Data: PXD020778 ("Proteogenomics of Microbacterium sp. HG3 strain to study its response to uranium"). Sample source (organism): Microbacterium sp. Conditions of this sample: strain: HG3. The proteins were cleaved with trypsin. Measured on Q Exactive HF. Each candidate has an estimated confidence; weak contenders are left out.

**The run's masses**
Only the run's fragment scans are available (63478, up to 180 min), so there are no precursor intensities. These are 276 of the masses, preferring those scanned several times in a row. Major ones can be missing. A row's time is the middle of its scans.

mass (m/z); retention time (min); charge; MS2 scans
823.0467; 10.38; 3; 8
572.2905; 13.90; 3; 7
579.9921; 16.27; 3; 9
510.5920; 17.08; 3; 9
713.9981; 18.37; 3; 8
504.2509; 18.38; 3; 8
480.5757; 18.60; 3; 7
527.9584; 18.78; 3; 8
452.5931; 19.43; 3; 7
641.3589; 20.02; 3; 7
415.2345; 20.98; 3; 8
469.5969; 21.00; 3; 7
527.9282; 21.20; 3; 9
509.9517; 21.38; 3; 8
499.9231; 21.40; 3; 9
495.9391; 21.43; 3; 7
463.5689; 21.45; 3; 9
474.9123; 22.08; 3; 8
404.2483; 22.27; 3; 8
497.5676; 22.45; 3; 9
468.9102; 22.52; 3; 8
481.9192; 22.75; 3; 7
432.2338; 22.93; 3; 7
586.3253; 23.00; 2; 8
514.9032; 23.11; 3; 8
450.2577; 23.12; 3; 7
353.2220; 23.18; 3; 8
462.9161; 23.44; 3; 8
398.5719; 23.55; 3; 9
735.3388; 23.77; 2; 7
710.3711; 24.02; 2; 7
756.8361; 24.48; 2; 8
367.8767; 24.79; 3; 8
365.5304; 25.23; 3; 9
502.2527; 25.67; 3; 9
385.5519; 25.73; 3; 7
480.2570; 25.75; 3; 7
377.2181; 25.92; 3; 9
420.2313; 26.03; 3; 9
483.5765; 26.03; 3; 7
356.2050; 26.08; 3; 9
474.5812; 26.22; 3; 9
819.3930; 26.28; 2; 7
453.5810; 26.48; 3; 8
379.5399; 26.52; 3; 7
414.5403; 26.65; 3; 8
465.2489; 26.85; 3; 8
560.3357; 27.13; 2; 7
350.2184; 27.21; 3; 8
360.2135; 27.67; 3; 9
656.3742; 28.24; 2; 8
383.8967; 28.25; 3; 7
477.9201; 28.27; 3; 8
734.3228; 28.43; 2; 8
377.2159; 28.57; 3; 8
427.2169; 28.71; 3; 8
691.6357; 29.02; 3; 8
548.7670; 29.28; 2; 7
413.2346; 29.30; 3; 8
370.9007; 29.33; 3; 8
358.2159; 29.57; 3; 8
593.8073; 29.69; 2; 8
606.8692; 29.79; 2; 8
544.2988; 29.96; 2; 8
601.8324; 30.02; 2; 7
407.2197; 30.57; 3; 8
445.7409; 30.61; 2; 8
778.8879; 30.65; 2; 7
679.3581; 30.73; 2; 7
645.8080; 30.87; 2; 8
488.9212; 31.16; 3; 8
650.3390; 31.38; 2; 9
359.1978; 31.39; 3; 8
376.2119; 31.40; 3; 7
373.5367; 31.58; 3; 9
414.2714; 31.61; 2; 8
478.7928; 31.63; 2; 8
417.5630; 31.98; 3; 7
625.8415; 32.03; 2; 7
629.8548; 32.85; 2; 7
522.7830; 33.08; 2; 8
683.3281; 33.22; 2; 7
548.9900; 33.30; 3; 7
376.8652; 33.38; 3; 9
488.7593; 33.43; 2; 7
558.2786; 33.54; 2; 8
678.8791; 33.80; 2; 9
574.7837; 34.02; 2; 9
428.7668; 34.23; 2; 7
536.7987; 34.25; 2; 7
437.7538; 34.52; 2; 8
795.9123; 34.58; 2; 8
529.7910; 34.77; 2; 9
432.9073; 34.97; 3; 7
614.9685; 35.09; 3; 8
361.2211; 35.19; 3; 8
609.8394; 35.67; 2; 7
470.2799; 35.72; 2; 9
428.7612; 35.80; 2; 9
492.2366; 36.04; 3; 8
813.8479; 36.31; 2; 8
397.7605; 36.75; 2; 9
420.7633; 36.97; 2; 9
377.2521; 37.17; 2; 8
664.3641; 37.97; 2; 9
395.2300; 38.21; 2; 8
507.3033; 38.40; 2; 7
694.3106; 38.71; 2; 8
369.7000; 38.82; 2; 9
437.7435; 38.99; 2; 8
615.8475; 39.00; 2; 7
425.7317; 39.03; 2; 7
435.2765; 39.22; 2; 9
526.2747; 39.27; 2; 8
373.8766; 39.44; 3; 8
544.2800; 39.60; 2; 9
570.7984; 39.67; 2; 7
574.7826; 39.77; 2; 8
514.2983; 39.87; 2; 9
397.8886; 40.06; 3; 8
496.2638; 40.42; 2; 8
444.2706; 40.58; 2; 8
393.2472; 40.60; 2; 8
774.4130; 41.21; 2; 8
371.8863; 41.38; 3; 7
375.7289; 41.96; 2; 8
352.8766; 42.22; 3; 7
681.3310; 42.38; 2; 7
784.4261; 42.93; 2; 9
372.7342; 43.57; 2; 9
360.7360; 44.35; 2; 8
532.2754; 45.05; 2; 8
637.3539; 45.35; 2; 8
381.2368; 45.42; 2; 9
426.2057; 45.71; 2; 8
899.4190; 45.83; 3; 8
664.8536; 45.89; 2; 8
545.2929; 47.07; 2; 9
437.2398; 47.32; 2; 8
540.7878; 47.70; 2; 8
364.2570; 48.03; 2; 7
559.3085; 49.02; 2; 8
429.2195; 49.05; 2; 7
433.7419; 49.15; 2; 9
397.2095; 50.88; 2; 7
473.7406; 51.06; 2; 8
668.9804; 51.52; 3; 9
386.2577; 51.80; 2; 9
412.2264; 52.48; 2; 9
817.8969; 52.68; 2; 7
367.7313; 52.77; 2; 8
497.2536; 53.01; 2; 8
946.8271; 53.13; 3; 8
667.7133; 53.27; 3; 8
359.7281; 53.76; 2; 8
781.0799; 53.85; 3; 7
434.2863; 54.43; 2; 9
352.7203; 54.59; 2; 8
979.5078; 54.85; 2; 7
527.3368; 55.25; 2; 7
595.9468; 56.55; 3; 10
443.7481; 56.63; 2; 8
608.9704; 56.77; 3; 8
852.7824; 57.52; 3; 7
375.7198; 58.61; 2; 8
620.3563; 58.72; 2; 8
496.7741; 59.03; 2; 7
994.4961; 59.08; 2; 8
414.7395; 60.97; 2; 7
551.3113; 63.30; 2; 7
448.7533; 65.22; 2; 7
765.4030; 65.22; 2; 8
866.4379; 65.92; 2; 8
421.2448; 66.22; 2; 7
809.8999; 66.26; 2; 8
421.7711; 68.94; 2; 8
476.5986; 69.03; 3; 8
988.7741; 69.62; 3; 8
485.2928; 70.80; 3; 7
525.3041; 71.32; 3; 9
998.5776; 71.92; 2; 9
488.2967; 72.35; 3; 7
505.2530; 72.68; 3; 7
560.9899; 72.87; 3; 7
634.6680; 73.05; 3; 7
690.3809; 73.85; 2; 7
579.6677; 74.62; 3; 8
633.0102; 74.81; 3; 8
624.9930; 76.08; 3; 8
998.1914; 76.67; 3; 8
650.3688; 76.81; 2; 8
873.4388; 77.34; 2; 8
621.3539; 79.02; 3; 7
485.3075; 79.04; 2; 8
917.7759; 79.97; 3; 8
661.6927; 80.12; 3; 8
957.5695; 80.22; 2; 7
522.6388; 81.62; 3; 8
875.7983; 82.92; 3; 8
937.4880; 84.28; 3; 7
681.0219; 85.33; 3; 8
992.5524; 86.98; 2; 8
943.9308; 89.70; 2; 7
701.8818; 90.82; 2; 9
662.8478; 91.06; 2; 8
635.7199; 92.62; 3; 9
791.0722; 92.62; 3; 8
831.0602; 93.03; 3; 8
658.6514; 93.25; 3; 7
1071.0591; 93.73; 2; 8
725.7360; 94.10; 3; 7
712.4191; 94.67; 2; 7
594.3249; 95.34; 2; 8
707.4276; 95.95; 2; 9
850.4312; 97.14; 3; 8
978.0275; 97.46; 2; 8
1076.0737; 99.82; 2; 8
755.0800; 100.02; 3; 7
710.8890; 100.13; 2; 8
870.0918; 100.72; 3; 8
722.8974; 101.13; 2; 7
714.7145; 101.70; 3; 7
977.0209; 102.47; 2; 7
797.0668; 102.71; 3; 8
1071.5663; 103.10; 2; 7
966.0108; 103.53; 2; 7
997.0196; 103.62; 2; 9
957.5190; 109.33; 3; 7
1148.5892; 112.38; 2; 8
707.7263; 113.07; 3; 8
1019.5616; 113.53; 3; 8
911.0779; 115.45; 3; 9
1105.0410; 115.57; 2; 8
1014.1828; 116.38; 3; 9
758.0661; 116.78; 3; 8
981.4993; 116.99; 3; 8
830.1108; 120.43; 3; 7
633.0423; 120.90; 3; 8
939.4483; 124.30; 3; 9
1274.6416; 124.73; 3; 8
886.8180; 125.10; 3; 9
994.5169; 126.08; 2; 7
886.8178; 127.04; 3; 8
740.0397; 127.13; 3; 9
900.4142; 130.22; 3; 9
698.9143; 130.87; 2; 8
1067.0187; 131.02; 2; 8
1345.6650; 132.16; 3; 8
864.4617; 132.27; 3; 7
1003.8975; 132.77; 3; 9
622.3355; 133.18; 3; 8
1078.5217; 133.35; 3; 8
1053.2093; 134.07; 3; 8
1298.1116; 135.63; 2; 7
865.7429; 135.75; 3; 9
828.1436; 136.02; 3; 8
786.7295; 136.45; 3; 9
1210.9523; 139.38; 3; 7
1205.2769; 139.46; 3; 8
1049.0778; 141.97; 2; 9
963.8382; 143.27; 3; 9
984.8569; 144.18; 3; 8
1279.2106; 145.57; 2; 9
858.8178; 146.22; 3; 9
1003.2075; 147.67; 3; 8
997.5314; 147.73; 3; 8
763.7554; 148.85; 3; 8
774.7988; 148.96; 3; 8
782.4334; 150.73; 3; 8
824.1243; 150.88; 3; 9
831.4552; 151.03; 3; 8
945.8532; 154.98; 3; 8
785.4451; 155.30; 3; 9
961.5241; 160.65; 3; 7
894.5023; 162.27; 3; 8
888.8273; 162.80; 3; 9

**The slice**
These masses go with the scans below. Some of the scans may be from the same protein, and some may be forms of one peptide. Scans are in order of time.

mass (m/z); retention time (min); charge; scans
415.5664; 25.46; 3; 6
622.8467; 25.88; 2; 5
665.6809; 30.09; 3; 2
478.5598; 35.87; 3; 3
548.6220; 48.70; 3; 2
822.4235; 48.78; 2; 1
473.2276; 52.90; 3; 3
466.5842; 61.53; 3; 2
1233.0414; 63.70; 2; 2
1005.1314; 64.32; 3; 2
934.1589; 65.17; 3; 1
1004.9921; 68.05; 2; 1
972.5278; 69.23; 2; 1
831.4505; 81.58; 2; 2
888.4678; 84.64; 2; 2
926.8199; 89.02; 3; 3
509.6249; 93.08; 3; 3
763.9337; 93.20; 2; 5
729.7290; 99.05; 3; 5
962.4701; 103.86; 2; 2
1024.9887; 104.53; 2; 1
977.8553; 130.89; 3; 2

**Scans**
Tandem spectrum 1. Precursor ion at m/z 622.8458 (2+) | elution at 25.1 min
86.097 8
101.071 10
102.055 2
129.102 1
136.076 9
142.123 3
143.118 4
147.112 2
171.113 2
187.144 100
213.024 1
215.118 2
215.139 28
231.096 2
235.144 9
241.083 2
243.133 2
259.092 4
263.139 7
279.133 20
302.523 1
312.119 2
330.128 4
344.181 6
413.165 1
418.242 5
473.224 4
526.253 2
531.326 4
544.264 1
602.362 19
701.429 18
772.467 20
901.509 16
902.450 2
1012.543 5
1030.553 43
Top candidate: TIEEAVAIRDK, 99%
Protein: FAD-dependent oxidoreductase (PWF71_11420, A0AAJ5VEQ5, Microbacterium maritypicum)
Peak labels:
a2	187.14
y9	1030.55
b2	215.14
y7	772.47
y5	602.36
y6	701.43
y8	901.51
imm. L/I	86.10
b3	344.18
y3	418.24
y9-H2O	1012.54
internal-EEA	330.13
internal-AV-CO	143.12
internal-EE	259.09
y4	531.33
b4	473.22
internal-EE-CO	231.10
internal-AV	171.11
imm. E	102.06
y1	147.11
internal-EE-H2O	241.08
b5-H2O	526.25
internal-IE	243.13
internal-EEA-H2O	312.12
y1-H2O	129.10
b5	544.26

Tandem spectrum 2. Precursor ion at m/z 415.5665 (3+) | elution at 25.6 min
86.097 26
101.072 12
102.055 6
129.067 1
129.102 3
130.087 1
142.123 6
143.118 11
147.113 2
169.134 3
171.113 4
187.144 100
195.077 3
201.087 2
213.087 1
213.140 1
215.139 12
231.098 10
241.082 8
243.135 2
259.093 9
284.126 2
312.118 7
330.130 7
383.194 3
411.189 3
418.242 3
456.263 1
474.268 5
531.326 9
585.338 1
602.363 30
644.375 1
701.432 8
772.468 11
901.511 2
The same neutral mass as scan 1, at another charge and at about the same time. Recurring here: scan 1's b2, y1, y3, y4, y5, y6, y7 and y8.
Top candidate: TIEEAVAIRDK, 99%
Protein: FAD-dependent oxidoreductase (PWF71_11420, A0AAJ5VEQ5, Microbacterium maritypicum)
Peak labels:
a2	187.14
y5	602.36
imm. L/I	86.10
b2	215.14
internal-AV-CO	143.12
y7	772.47
internal-EE-CO	231.10
internal-EE	259.09
y4	531.33
y6	701.43
internal-EE-H2O	241.08
internal-EEA-H2O	312.12
internal-EEA	330.13
imm. E	102.06
internal-AV	171.11
y3	418.24
y1-H2O	129.10
internal-IE	243.14
y1	147.11
internal-EA	201.09
y8	901.51
y5-NH3	585.34
y1-NH3	130.09

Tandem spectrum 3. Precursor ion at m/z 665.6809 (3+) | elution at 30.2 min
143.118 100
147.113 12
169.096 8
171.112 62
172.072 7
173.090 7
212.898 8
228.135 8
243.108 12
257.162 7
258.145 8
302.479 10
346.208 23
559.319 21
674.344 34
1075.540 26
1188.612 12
Top candidate: GLSSTTALLAHRTM(+15.99)SASFK, 35%; VAGNLQSHLTSNVNNVAQK via the M+1 peak, 30%; another sequence or form, 35%
Protein: Tyrosine-type recombinase/integrase (NMQ05_04400, A0ACD4B8H3, Microbacterium maritypicum), if the peptide is right
Peak labels under the best match:
a2	143.12
b2	171.11
y1	147.11
b3	258.15
internal-TA	173.09

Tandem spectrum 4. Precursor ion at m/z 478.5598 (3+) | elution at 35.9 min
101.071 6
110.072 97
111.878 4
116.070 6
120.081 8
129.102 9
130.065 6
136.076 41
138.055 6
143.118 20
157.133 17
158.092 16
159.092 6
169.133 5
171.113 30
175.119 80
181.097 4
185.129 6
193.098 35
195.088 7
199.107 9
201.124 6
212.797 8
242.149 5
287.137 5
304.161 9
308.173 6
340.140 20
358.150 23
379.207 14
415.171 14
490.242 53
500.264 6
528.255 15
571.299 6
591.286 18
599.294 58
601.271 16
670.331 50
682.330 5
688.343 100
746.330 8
Top candidate: GYHGLAM(+15.99)PTWER, 99%
Protein: FAD-dependent oxidoreductase (PWF71_11420, A0AAJ5VEQ5, Microbacterium maritypicum)
Peak labels:
y5	688.34
imm. H	110.07
y1	175.12
b6	599.29
y3	490.24
y5-H2O	670.33
imm. Y	136.08
a2	193.10
internal-GL	171.11
b3	358.15
b3-H2O	340.14
internal-GL-CO	143.12
y4	591.29
internal-LA-CO	157.13
y1-NH3	158.09
b5	528.26
b4	415.17
internal-HGLA	379.21
internal-PT	199.11
y2	304.16
b7	746.33
internal-HG	195.09
a6	571.30
internal-LA	185.13
a5	500.26
imm. W	159.09
internal-HGL	308.17
internal-GLA	242.15
y2-NH3	287.14
b7-CH4SO	682.33
internal-PT-H2O	181.10

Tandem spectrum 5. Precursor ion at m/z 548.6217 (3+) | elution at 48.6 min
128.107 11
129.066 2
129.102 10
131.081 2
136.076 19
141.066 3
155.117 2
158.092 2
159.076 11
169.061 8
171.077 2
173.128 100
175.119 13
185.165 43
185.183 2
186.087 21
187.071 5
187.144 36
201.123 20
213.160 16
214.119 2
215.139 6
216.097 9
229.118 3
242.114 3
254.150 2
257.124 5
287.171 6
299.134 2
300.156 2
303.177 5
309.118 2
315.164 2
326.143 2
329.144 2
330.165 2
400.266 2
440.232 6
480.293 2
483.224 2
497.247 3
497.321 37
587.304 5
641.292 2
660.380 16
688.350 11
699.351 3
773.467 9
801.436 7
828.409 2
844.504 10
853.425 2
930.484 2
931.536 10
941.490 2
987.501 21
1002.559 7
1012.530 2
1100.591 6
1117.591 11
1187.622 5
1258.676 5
Top candidate: TVGQASLGELTFHQR, 99%
Protein: Phenylacetic acid degradation bifunctional protein PaaZ (paaZ, A0AAJ6AQF5, Microbacterium maritypicum)
Peak labels:
a2	173.13
y8	987.50
b2	201.12
y1	175.12
y5	688.35
y6	801.44
y3	440.23
y9	1100.59
internal-GQA	257.12
y4	587.30
y10	1187.62
y2	303.18
y7	930.48
internal-LGE	300.16
y1-NH3	158.09
Further peaks fit a co-eluting peptide: VLTGGVDASALYPPKR (3+, m/z 548.64): b2 213.16, y3 400.27, y4 497.32, y5 660.38, y6 773.47, y7 844.50, y8 931.54

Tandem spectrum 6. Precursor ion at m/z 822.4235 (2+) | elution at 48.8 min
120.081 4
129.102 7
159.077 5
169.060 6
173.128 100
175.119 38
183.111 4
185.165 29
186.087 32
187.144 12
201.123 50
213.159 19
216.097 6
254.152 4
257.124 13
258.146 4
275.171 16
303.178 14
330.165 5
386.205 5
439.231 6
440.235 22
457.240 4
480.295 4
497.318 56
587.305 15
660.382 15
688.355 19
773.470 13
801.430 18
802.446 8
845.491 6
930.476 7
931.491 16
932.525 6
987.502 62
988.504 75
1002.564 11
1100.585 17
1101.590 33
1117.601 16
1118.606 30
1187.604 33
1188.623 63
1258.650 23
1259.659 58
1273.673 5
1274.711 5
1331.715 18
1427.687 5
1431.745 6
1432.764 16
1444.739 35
The same neutral mass as scan 5, in a different charge state and at about the same time. The peaks in common include that scan's y3, y4, y5, y6, y7, y8, y9 and y10.
Top candidate: TVGQASLGELTFHQR, 90%
Protein: Phenylacetic acid degradation bifunctional protein PaaZ (paaZ, A0AAJ6AQF5, Microbacterium maritypicum)
Peak labels:
a2	173.13
y8 13C	988.50
y8	987.50
b2	201.12
y1	175.12
y10	1187.60
internal-GQ	186.09
y11	1258.65
y3	440.24
y5	688.36
y6	801.43
y9	1100.59
y4	587.31
y2	303.18
internal-GQA	257.12
y7	930.48
b5-H2O	439.23
internal-AS	159.08
b4	386.21
b5	457.24
b3	258.15
imm. F	120.08
b2-H2O	183.11
Further peaks fit a co-eluting peptide: VLTGGVDASALYPPKR (2+, m/z 822.46): b2 213.16, y4 497.32, y5 660.38, y6 773.47, y10 1117.60

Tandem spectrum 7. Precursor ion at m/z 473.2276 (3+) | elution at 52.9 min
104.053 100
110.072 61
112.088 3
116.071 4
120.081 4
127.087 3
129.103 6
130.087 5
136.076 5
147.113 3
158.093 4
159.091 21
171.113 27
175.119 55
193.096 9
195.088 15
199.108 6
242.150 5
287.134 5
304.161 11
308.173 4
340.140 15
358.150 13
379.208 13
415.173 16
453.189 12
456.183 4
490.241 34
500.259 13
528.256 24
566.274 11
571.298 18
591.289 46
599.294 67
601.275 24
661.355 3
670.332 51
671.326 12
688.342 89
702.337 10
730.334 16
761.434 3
Relative to scan 4, the neutral mass is about 16.00 Da lighter. Shared peaks include scan 4's b4, b5, b6, y1, y2, y3, y4 and y5. Shifted by that mass: that scan's b7 to 730.33.
Top candidate: GYHGLAMPTWER, 99%
Protein: FAD-dependent oxidoreductase (PWF71_11420, A0AAJ5VEQ5, Microbacterium maritypicum)
Peak labels:
imm. M	104.05
y5	688.34
b6	599.29
imm. H	110.07
y1	175.12
y5-H2O	670.33
y4	591.29
y3	490.24
internal-GL	171.11
b5	528.26
imm. W	159.09
a6	571.30
b7	730.33
b4	415.17
b3-H2O	340.14
internal-HG	195.09
b3	358.15
a5	500.26
internal-HGLA	379.21
y2	304.16
a7	702.34
a2	193.10
internal-PT	199.11
internal-GLA	242.15
imm. Y	136.08
y2-NH3	287.13
internal-HGL	308.17
y1-NH3	158.09
imm. R-NH3	112.09

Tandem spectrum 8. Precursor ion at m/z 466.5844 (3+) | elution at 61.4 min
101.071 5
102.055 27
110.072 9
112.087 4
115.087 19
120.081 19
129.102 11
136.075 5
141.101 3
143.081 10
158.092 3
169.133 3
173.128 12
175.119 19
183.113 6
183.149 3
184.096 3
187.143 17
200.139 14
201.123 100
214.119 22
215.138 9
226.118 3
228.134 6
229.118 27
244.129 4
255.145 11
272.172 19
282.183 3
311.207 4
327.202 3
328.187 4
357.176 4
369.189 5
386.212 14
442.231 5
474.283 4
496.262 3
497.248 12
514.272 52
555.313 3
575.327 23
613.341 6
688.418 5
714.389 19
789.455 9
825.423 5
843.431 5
Top candidate: DLVNLETVQNPR, 99%
Protein: FAD-dependent oxidoreductase (PWF71_11420, A0AAJ5VEQ5, Microbacterium maritypicum)
Peak labels:
a2	201.12
y4	514.27
imm. E	102.06
b2	229.12
internal-VN	214.12
y6	714.39
y1	175.12
y2	272.17
y3	386.21
internal-NL-CO	200.14
y4-NH3	497.25
y2-NH3	255.15
internal-NL	228.13
y5	613.34
imm. Q	101.07
y7	843.43
b4	442.23
y3-NH3	369.19
y7-H2O	825.42
b3	328.19
imm. R-NH3	112.09
internal-NLE	357.18
internal-LVN	327.20
y1-NH3	158.09
b5	555.31
y4-H2O	496.26

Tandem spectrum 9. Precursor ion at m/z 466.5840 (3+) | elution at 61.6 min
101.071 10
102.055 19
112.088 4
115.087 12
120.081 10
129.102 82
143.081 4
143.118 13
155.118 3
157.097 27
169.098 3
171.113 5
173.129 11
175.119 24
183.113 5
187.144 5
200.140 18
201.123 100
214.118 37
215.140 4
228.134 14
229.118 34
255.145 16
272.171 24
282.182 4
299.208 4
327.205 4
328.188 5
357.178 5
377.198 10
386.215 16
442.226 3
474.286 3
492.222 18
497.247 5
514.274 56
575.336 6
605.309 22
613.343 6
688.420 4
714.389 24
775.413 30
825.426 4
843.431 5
The same precursor as scan 8 and at about the same time. Shared peaks include that scan's b4, y1, y2, y3, y4, y5, y6 and y7.
Top candidate: DLVNLETVQNPR, 99%
Protein: FAD-dependent oxidoreductase (PWF71_11420, A0AAJ5VEQ5, Microbacterium maritypicum)
Peak labels:
a2	201.12
y4	514.27
b2	229.12
y6	714.39
y1	175.12
y2	272.17
imm. E	102.06
internal-NL-CO	200.14
y3	386.22
y2-NH3	255.15
internal-NL	228.13
imm. Q	101.07
y5	613.34
b3	328.19
y7	843.43
internal-NLE	357.18
y4-NH3	497.25
y7-H2O	825.43
imm. R-NH3	112.09
b4	442.23
Further peaks fit a co-eluting peptide: GVGLLDMAR (2+, m/z 466.25): b2 157.10, b3 214.12, b4 327.21, y3 377.20, y4 492.22, y5 605.31, y7 775.41

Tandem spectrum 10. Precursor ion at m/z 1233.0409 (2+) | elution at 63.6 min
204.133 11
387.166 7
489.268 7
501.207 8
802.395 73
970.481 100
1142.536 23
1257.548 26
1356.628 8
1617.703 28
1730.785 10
Top candidate: EAGFNSEITC(+57.02)VDGDPAPTDADVGK, 90%
Peak labels:
y10	970.48
y8	802.40
y16	1617.70
y13	1257.55
y12	1142.54
y2	204.13
y17	1730.79
y14	1356.63
b5-H2O	501.21
y5	489.27
b4-H2O	387.17

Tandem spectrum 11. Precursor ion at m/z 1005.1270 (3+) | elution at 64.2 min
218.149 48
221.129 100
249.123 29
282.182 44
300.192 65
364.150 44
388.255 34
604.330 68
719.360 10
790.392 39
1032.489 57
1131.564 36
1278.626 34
Top candidate: VVTFDSDTNPEC(+57.02)RDVFVNQADSEGIAK, 90%
Peak labels:
internal-TF-CO	221.13
y6	604.33
b3	300.19
y10	1032.49
y2	218.15
b3-H2O	282.18
internal-TFD	364.15
y8	790.39
y11	1131.56
y4	388.26
y12	1278.63
internal-TF	249.12
y7	719.36

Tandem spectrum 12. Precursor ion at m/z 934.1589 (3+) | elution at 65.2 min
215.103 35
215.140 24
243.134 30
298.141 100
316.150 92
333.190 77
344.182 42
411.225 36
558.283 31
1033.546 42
Top candidate: DVTIEIEGKPDLLASADKPFRGDASR, 60%; another sequence or form, 40%
Peak labels:
b3-H2O	298.14
b3	316.15
y3	333.19
y9	1033.55
internal-TIE	344.18
b4-H2O	411.23
b2	215.10
b5	558.28
internal-IE	243.13
internal-TI	215.14

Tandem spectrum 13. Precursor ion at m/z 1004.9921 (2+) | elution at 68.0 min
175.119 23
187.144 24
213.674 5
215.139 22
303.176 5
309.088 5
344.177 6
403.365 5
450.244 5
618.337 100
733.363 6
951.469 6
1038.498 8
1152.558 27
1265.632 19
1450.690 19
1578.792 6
Top candidate: TLESQGQLNSFADPAFQR, 99%
Peak labels:
y5	618.34
y10	1152.56
a2	187.14
y1	175.12
b2	215.14
y13	1450.69
y11	1265.63
y9	1038.50
y6	733.36
y8	951.47
b3	344.18
y14	1578.79
y3	450.24
y2	303.18

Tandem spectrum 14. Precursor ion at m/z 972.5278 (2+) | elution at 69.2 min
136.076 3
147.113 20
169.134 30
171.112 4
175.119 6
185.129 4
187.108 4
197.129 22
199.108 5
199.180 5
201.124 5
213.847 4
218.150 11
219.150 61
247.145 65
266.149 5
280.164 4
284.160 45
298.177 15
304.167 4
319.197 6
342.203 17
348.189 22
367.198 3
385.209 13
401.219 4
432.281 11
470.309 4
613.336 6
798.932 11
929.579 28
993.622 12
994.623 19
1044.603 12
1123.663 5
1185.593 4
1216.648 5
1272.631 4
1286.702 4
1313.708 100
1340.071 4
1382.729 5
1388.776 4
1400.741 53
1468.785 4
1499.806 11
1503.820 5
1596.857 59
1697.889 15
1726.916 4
Top candidate: FVTPVSPGDDIRVELTAK, 99%
Protein: Phenylacetic acid degradation bifunctional protein PaaZ (paaZ, A0AAJ6AQF5, Microbacterium maritypicum)
Peak labels:
y12	1313.71
b2	247.15
a2	219.15
y15	1596.86
y13	1400.74
internal-PVS	284.16
internal-PV-CO	169.13
y8	929.58
b3	348.19
internal-PV	197.13
y1	147.11
internal-VEL	342.20
internal-VTP	298.18
y16	1697.89
internal-TPVS	385.21
y9	1044.60
y15^2	798.93
y14	1499.81
y2	218.15
y4	432.28
y3	319.20
b6-H2O	613.34
y11	1216.65
y13-H2O	1382.73
internal-PVS-H2O	266.15
internal-TP	199.11
y2-NH3	201.12
internal-VS	187.11
b16	1726.92
internal-TP-CO	171.11
internal-VTP-H2O	280.16

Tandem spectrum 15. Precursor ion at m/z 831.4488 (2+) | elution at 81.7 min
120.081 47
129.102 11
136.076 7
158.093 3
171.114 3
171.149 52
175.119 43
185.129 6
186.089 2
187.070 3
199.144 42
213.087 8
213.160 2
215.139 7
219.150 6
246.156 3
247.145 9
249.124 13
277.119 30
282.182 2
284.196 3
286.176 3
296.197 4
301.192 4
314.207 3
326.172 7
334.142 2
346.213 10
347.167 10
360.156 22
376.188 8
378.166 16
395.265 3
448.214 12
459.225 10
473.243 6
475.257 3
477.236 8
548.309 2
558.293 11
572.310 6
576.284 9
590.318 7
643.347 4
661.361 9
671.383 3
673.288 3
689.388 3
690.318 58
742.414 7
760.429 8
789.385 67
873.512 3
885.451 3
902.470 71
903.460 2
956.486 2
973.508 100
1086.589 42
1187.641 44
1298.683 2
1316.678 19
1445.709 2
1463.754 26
Top candidate: VVFETLALVNQTGDR, 99%
Peak labels:
y9	973.51
y8	902.47
y7	789.39
y6	690.32
a2	171.15
imm. F	120.08
y11	1187.64
y1	175.12
b2	199.14
y10	1086.59
internal-FE	277.12
y13	1463.75
internal-FET-H2O	360.16
y12	1316.68
internal-FET	378.17
internal-FE-CO	249.12
y4	448.21
b5-H2O	558.29
b3	346.21
y3	347.17
internal-VF	247.15
internal-VFE	376.19
b7	760.43
internal-VFET	477.24
b7-H2O	742.41
internal-TL	215.14
internal-VF-CO	219.15
internal-LA	185.13
y6-NH3	673.29
internal-TLA	286.18
internal-ALV	284.20
y1-NH3	158.09
b6	689.39
b4	475.26
b8	873.51
y8-NH3	885.45
b6-H2O	671.38
internal-LV	213.16
y9-NH3	956.49

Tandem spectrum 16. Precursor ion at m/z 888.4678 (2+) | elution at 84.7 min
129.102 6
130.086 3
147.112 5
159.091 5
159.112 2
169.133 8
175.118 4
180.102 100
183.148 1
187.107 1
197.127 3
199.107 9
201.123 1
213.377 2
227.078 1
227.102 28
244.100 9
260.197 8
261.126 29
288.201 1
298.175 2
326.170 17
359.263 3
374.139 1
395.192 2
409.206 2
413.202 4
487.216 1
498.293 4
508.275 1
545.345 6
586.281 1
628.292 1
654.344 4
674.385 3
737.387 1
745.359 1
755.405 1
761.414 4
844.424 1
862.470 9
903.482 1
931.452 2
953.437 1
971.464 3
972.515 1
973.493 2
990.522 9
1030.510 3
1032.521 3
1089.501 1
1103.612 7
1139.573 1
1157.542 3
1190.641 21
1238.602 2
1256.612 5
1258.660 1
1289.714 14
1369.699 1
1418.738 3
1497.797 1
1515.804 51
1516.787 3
Top candidate: IM(+15.99)PEVSLQTSEWVLK, 99%
Protein: FAD-dependent oxidoreductase (PWF71_11420, A0AAJ5VEQ5, Microbacterium maritypicum)
Peak labels:
y13	1515.80
b2	261.13
internal-PE	227.10
y10	1190.64
internal-PEV	326.17
y11	1289.71
internal-PE-CO	199.11
y8	990.52
y7	862.47
y2	260.20
y9	1103.61
y1-H2O	129.10
y4	545.35
imm. W	159.09
y1	147.11
internal-PEVS	413.20
y6	761.41
internal-PEVSLQ	654.34
y12	1418.74
b2-CH4SO	197.13
y3	359.26
y5	674.39
y1-NH3	130.09
internal-VS-CO	159.11
y8-NH3	973.49
internal-VS	187.11
b5	586.28
y13-H2O	1497.80
internal-M(+15.99)PE	374.14
internal-SL	201.12
b4	487.22
y8-H2O	972.52

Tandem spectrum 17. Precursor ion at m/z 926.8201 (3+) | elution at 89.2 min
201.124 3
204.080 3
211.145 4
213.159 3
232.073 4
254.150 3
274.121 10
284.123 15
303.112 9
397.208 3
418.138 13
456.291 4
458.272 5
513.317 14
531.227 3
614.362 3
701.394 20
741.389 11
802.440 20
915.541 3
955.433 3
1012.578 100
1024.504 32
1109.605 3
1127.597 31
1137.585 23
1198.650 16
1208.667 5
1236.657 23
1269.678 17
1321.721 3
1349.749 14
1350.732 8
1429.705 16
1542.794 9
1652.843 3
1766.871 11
Top candidate: TSLRPGEPADIVLC(+57.02)AADPLTSTGPALR, 99%
Peak labels:
y10	1012.58
b10	1024.50
y11	1127.60
b12	1236.66
b11	1137.59
y8	802.44
y7	701.39
y13	1269.68
y14	1429.71
y12	1198.65
internal-PGE	284.12
b13	1349.75
y5	513.32
internal-C(+57.02)AAD	418.14
b7	741.39
b17	1766.87
internal-LC(+57.02)	274.12
internal-C(+57.02)AA	303.11
y15	1542.79
a12	1208.67
b4	458.27
internal-PL	211.15
internal-C(+57.02)A	232.07
y4	456.29
y6	614.36
internal-PADI	397.21
internal-SL	201.12
internal-C(+57.02)A-CO	204.08
internal-IV	213.16

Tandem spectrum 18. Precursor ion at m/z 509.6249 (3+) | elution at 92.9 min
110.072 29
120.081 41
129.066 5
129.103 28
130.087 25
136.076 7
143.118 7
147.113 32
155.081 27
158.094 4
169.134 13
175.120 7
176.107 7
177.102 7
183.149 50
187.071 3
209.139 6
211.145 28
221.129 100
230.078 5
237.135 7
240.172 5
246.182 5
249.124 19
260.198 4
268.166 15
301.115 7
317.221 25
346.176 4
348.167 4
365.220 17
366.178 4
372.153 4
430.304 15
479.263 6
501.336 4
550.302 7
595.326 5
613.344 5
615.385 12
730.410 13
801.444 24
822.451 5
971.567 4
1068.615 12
Top candidate: TFPIPGIADNAIGLK, 99%
Protein: FAD-dependent oxidoreductase (PWF71_11420, A0AAJ5VEQ5, Microbacterium maritypicum)
Peak labels:
a2	221.13
internal-PI-CO	183.15
imm. F	120.08
y1	147.11
y1-H2O	129.10
internal-PI	211.15
internal-PG	155.08
y3	317.22
y1-NH3	130.09
y8	801.44
b2	249.12
internal-PIPG	365.22
internal-IPG	268.17
y4	430.30
y7	730.41
y6	615.39
y11	1068.62
internal-ADN	301.12
b6-H2O	595.33
b6	613.34
internal-DN	230.08
internal-ADNA	372.15
b3	346.18
y2	260.20
y10	971.57
y5	501.34
internal-AD	187.07

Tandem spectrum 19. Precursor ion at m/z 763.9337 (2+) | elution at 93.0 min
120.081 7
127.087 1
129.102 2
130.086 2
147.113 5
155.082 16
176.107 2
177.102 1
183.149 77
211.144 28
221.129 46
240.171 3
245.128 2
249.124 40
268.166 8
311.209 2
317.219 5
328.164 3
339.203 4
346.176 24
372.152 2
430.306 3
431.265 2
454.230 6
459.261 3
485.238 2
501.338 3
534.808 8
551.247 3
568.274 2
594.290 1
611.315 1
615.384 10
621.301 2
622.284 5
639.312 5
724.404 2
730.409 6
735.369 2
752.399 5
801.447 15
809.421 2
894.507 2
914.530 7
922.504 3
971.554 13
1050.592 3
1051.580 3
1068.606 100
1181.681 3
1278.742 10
Same neutral mass as scan 18, at another charge and at about the same time. The peaks in common include that scan's y3, y4, y5, y6, y7, y8, y10 and y11.
Top candidate: TFPIPGIADNAIGLK, 99%
Protein: FAD-dependent oxidoreductase (PWF71_11420, A0AAJ5VEQ5, Microbacterium maritypicum)
Peak labels:
y11	1068.61
internal-PI-CO	183.15
a2	221.13
b2	249.12
internal-PI	211.14
b3	346.18
internal-PG	155.08
y8	801.45
y10	971.55
y6	615.38
y13	1278.74
internal-IPG	268.17
y11^2	534.81
imm. F	120.08
y9	914.53
y7	730.41
internal-PGIAD	454.23
y3	317.22
y1	147.11
internal-PGIA	339.20
y11-H2O	1050.59
y4	430.31
y11-NH3	1051.58
b4	459.26
b3-H2O	328.16
y5	501.34
y12	1181.68
y1-H2O	129.10
y1-NH3	130.09
a4	431.27
internal-ADNA	372.15
internal-FP	245.13
internal-PGIADN	568.27
internal-PG-CO	127.09

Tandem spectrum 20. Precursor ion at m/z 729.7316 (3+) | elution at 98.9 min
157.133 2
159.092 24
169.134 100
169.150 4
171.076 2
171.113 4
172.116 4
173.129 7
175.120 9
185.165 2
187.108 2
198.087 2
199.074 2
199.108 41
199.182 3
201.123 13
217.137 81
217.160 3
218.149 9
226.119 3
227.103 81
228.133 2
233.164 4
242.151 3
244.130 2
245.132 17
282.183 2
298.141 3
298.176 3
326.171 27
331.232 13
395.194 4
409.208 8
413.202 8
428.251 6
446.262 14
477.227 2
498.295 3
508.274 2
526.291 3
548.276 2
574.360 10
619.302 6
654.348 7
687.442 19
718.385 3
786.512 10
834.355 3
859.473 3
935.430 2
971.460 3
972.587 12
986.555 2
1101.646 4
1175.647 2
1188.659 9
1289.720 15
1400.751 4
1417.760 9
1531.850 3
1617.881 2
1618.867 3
Top candidate: IMPEVSLQTSEWVLKDLAK, 99%
Protein: FAD-dependent oxidoreductase (PWF71_11420, A0AAJ5VEQ5, Microbacterium maritypicum)
Peak labels:
internal-PE	227.10
a2	217.14
internal-PE-CO	199.11
internal-PEV	326.17
imm. W	159.09
y6	687.44
b2	245.13
y11	1289.72
y4	446.26
y2-NH3	201.12
y3	331.23
y8	972.59
y7	786.51
y5	574.36
y2	218.15
y10	1188.66
y12	1417.76
internal-PEVS	413.20
internal-PEVSLQ	654.35
y4-H2O	428.25
y12-NH3	1400.75
y9	1101.65
internal-PEVSL	526.29
internal-LQ	242.15
internal-KD	244.13
y14	1617.88
internal-VS	187.11

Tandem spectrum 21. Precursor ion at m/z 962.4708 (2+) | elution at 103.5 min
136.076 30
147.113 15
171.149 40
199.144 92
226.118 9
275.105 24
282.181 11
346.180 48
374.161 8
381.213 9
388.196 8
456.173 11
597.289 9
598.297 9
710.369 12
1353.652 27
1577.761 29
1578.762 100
Top candidate: VVM(+15.99)PQDDLDAIISEYAK via the M+1 peak, 65%; VVM(+15.99)PDDDLDAIITEYAK, 15%; another sequence or form, 20%
Peak labels under the best match:
y14 13C	1578.76
b2	199.14
b3	346.18
a2	171.15
imm. Y	136.08
y14	1577.76
y1	147.11
y6	710.37
internal-PQDD	456.17
b3-CH4SO	282.18
y3	381.21
y5 13C	598.30
internal-PQ	226.12
y5	597.29

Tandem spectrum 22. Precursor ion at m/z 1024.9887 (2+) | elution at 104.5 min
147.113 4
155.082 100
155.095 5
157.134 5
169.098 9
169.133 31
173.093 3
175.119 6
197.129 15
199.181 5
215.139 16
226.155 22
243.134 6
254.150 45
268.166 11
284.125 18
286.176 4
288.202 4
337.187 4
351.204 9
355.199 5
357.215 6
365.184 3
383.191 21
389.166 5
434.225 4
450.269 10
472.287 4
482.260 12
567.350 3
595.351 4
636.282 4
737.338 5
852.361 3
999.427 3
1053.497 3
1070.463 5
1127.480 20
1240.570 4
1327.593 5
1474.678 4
Top candidate: no reliable match

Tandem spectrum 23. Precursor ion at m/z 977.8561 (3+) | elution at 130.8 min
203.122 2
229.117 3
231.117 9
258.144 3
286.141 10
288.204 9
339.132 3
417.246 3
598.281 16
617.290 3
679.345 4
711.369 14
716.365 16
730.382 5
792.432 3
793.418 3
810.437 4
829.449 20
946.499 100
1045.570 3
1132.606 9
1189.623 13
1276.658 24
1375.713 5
Top candidate: VMVESGLLPAGSLQLVSGSVPDLFDELR via the M+3 peak, 90%
Protein: Phenylacetic acid degradation bifunctional protein PaaZ (paaZ, A0AAJ6AQF5, Microbacterium maritypicum)
Peak labels:
b8	829.45
b7	716.37
y2	288.20
b2	231.12
y5	679.35
y3	417.25
internal-SGL	258.14
y6	792.43
a2	203.12

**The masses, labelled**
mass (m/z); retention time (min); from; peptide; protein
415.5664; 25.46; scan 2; TIEEAVAIRDK; FAD-dependent oxidoreductase (A0AAJ5VEQ5)
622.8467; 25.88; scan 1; TIEEAVAIRDK; FAD-dependent oxidoreductase (A0AAJ5VEQ5)
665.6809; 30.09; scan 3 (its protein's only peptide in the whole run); GLSSTTALLAHRTM(+15.99)SASFK (only a guess); Tyrosine-type recombinase/integrase (A0ACD4B8H3), if the peptide is right (rests on one peptide)
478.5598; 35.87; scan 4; GYHGLAM(+15.99)PTWER; FAD-dependent oxidoreductase (A0AAJ5VEQ5)
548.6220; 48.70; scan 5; TVGQASLGELTFHQR; paaZ
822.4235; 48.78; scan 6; TVGQASLGELTFHQR; paaZ
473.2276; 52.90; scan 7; GYHGLAMPTWER; FAD-dependent oxidoreductase (A0AAJ5VEQ5)
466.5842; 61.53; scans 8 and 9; DLVNLETVQNPR; FAD-dependent oxidoreductase (A0AAJ5VEQ5)
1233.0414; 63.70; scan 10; EAGFNSEITC(+57.02)VDGDPAPTDADVGK; -
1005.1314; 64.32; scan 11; VVTFDSDTNPEC(+57.02)RDVFVNQADSEGIAK; -
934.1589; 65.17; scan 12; DVTIEIEGKPDLLASADKPFRGDASR (uncertain); -
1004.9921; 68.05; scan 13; TLESQGQLNSFADPAFQR; -
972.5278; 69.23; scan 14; FVTPVSPGDDIRVELTAK; paaZ
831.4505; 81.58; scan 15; VVFETLALVNQTGDR; -
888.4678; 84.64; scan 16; IM(+15.99)PEVSLQTSEWVLK; FAD-dependent oxidoreductase (A0AAJ5VEQ5)
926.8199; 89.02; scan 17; TSLRPGEPADIVLC(+57.02)AADPLTSTGPALR; -
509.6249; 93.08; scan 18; TFPIPGIADNAIGLK; FAD-dependent oxidoreductase (A0AAJ5VEQ5)
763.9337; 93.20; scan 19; TFPIPGIADNAIGLK; FAD-dependent oxidoreductase (A0AAJ5VEQ5)
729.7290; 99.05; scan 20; IMPEVSLQTSEWVLKDLAK; FAD-dependent oxidoreductase (A0AAJ5VEQ5)
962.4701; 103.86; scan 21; VVM(+15.99)PQDDLDAIISEYAK via the M+1 peak (uncertain); -
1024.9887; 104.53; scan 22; unknown; -
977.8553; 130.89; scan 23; VMVESGLLPAGSLQLVSGSVPDLFDELR via the M+3 peak; paaZ

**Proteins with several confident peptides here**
- Scans 1, 2, 4, 7, 8, 9, 16, 18, 19 and 20: 6 peptides of FAD-dependent oxidoreductase (PWF71_11420, A0AAJ5VEQ5, Microbacterium maritypicum). These scans cover residues 114-139, 208-226, 389-400 and 417-428 of its 506 residues.
- Scans 5, 6, 14 and 23: 3 peptides of Phenylacetic acid degradation bifunctional protein PaaZ (paaZ, A0AAJ6AQF5, Microbacterium maritypicum). These scans cover residues 53-67, 199-226 and 633-650 of its 693 residues.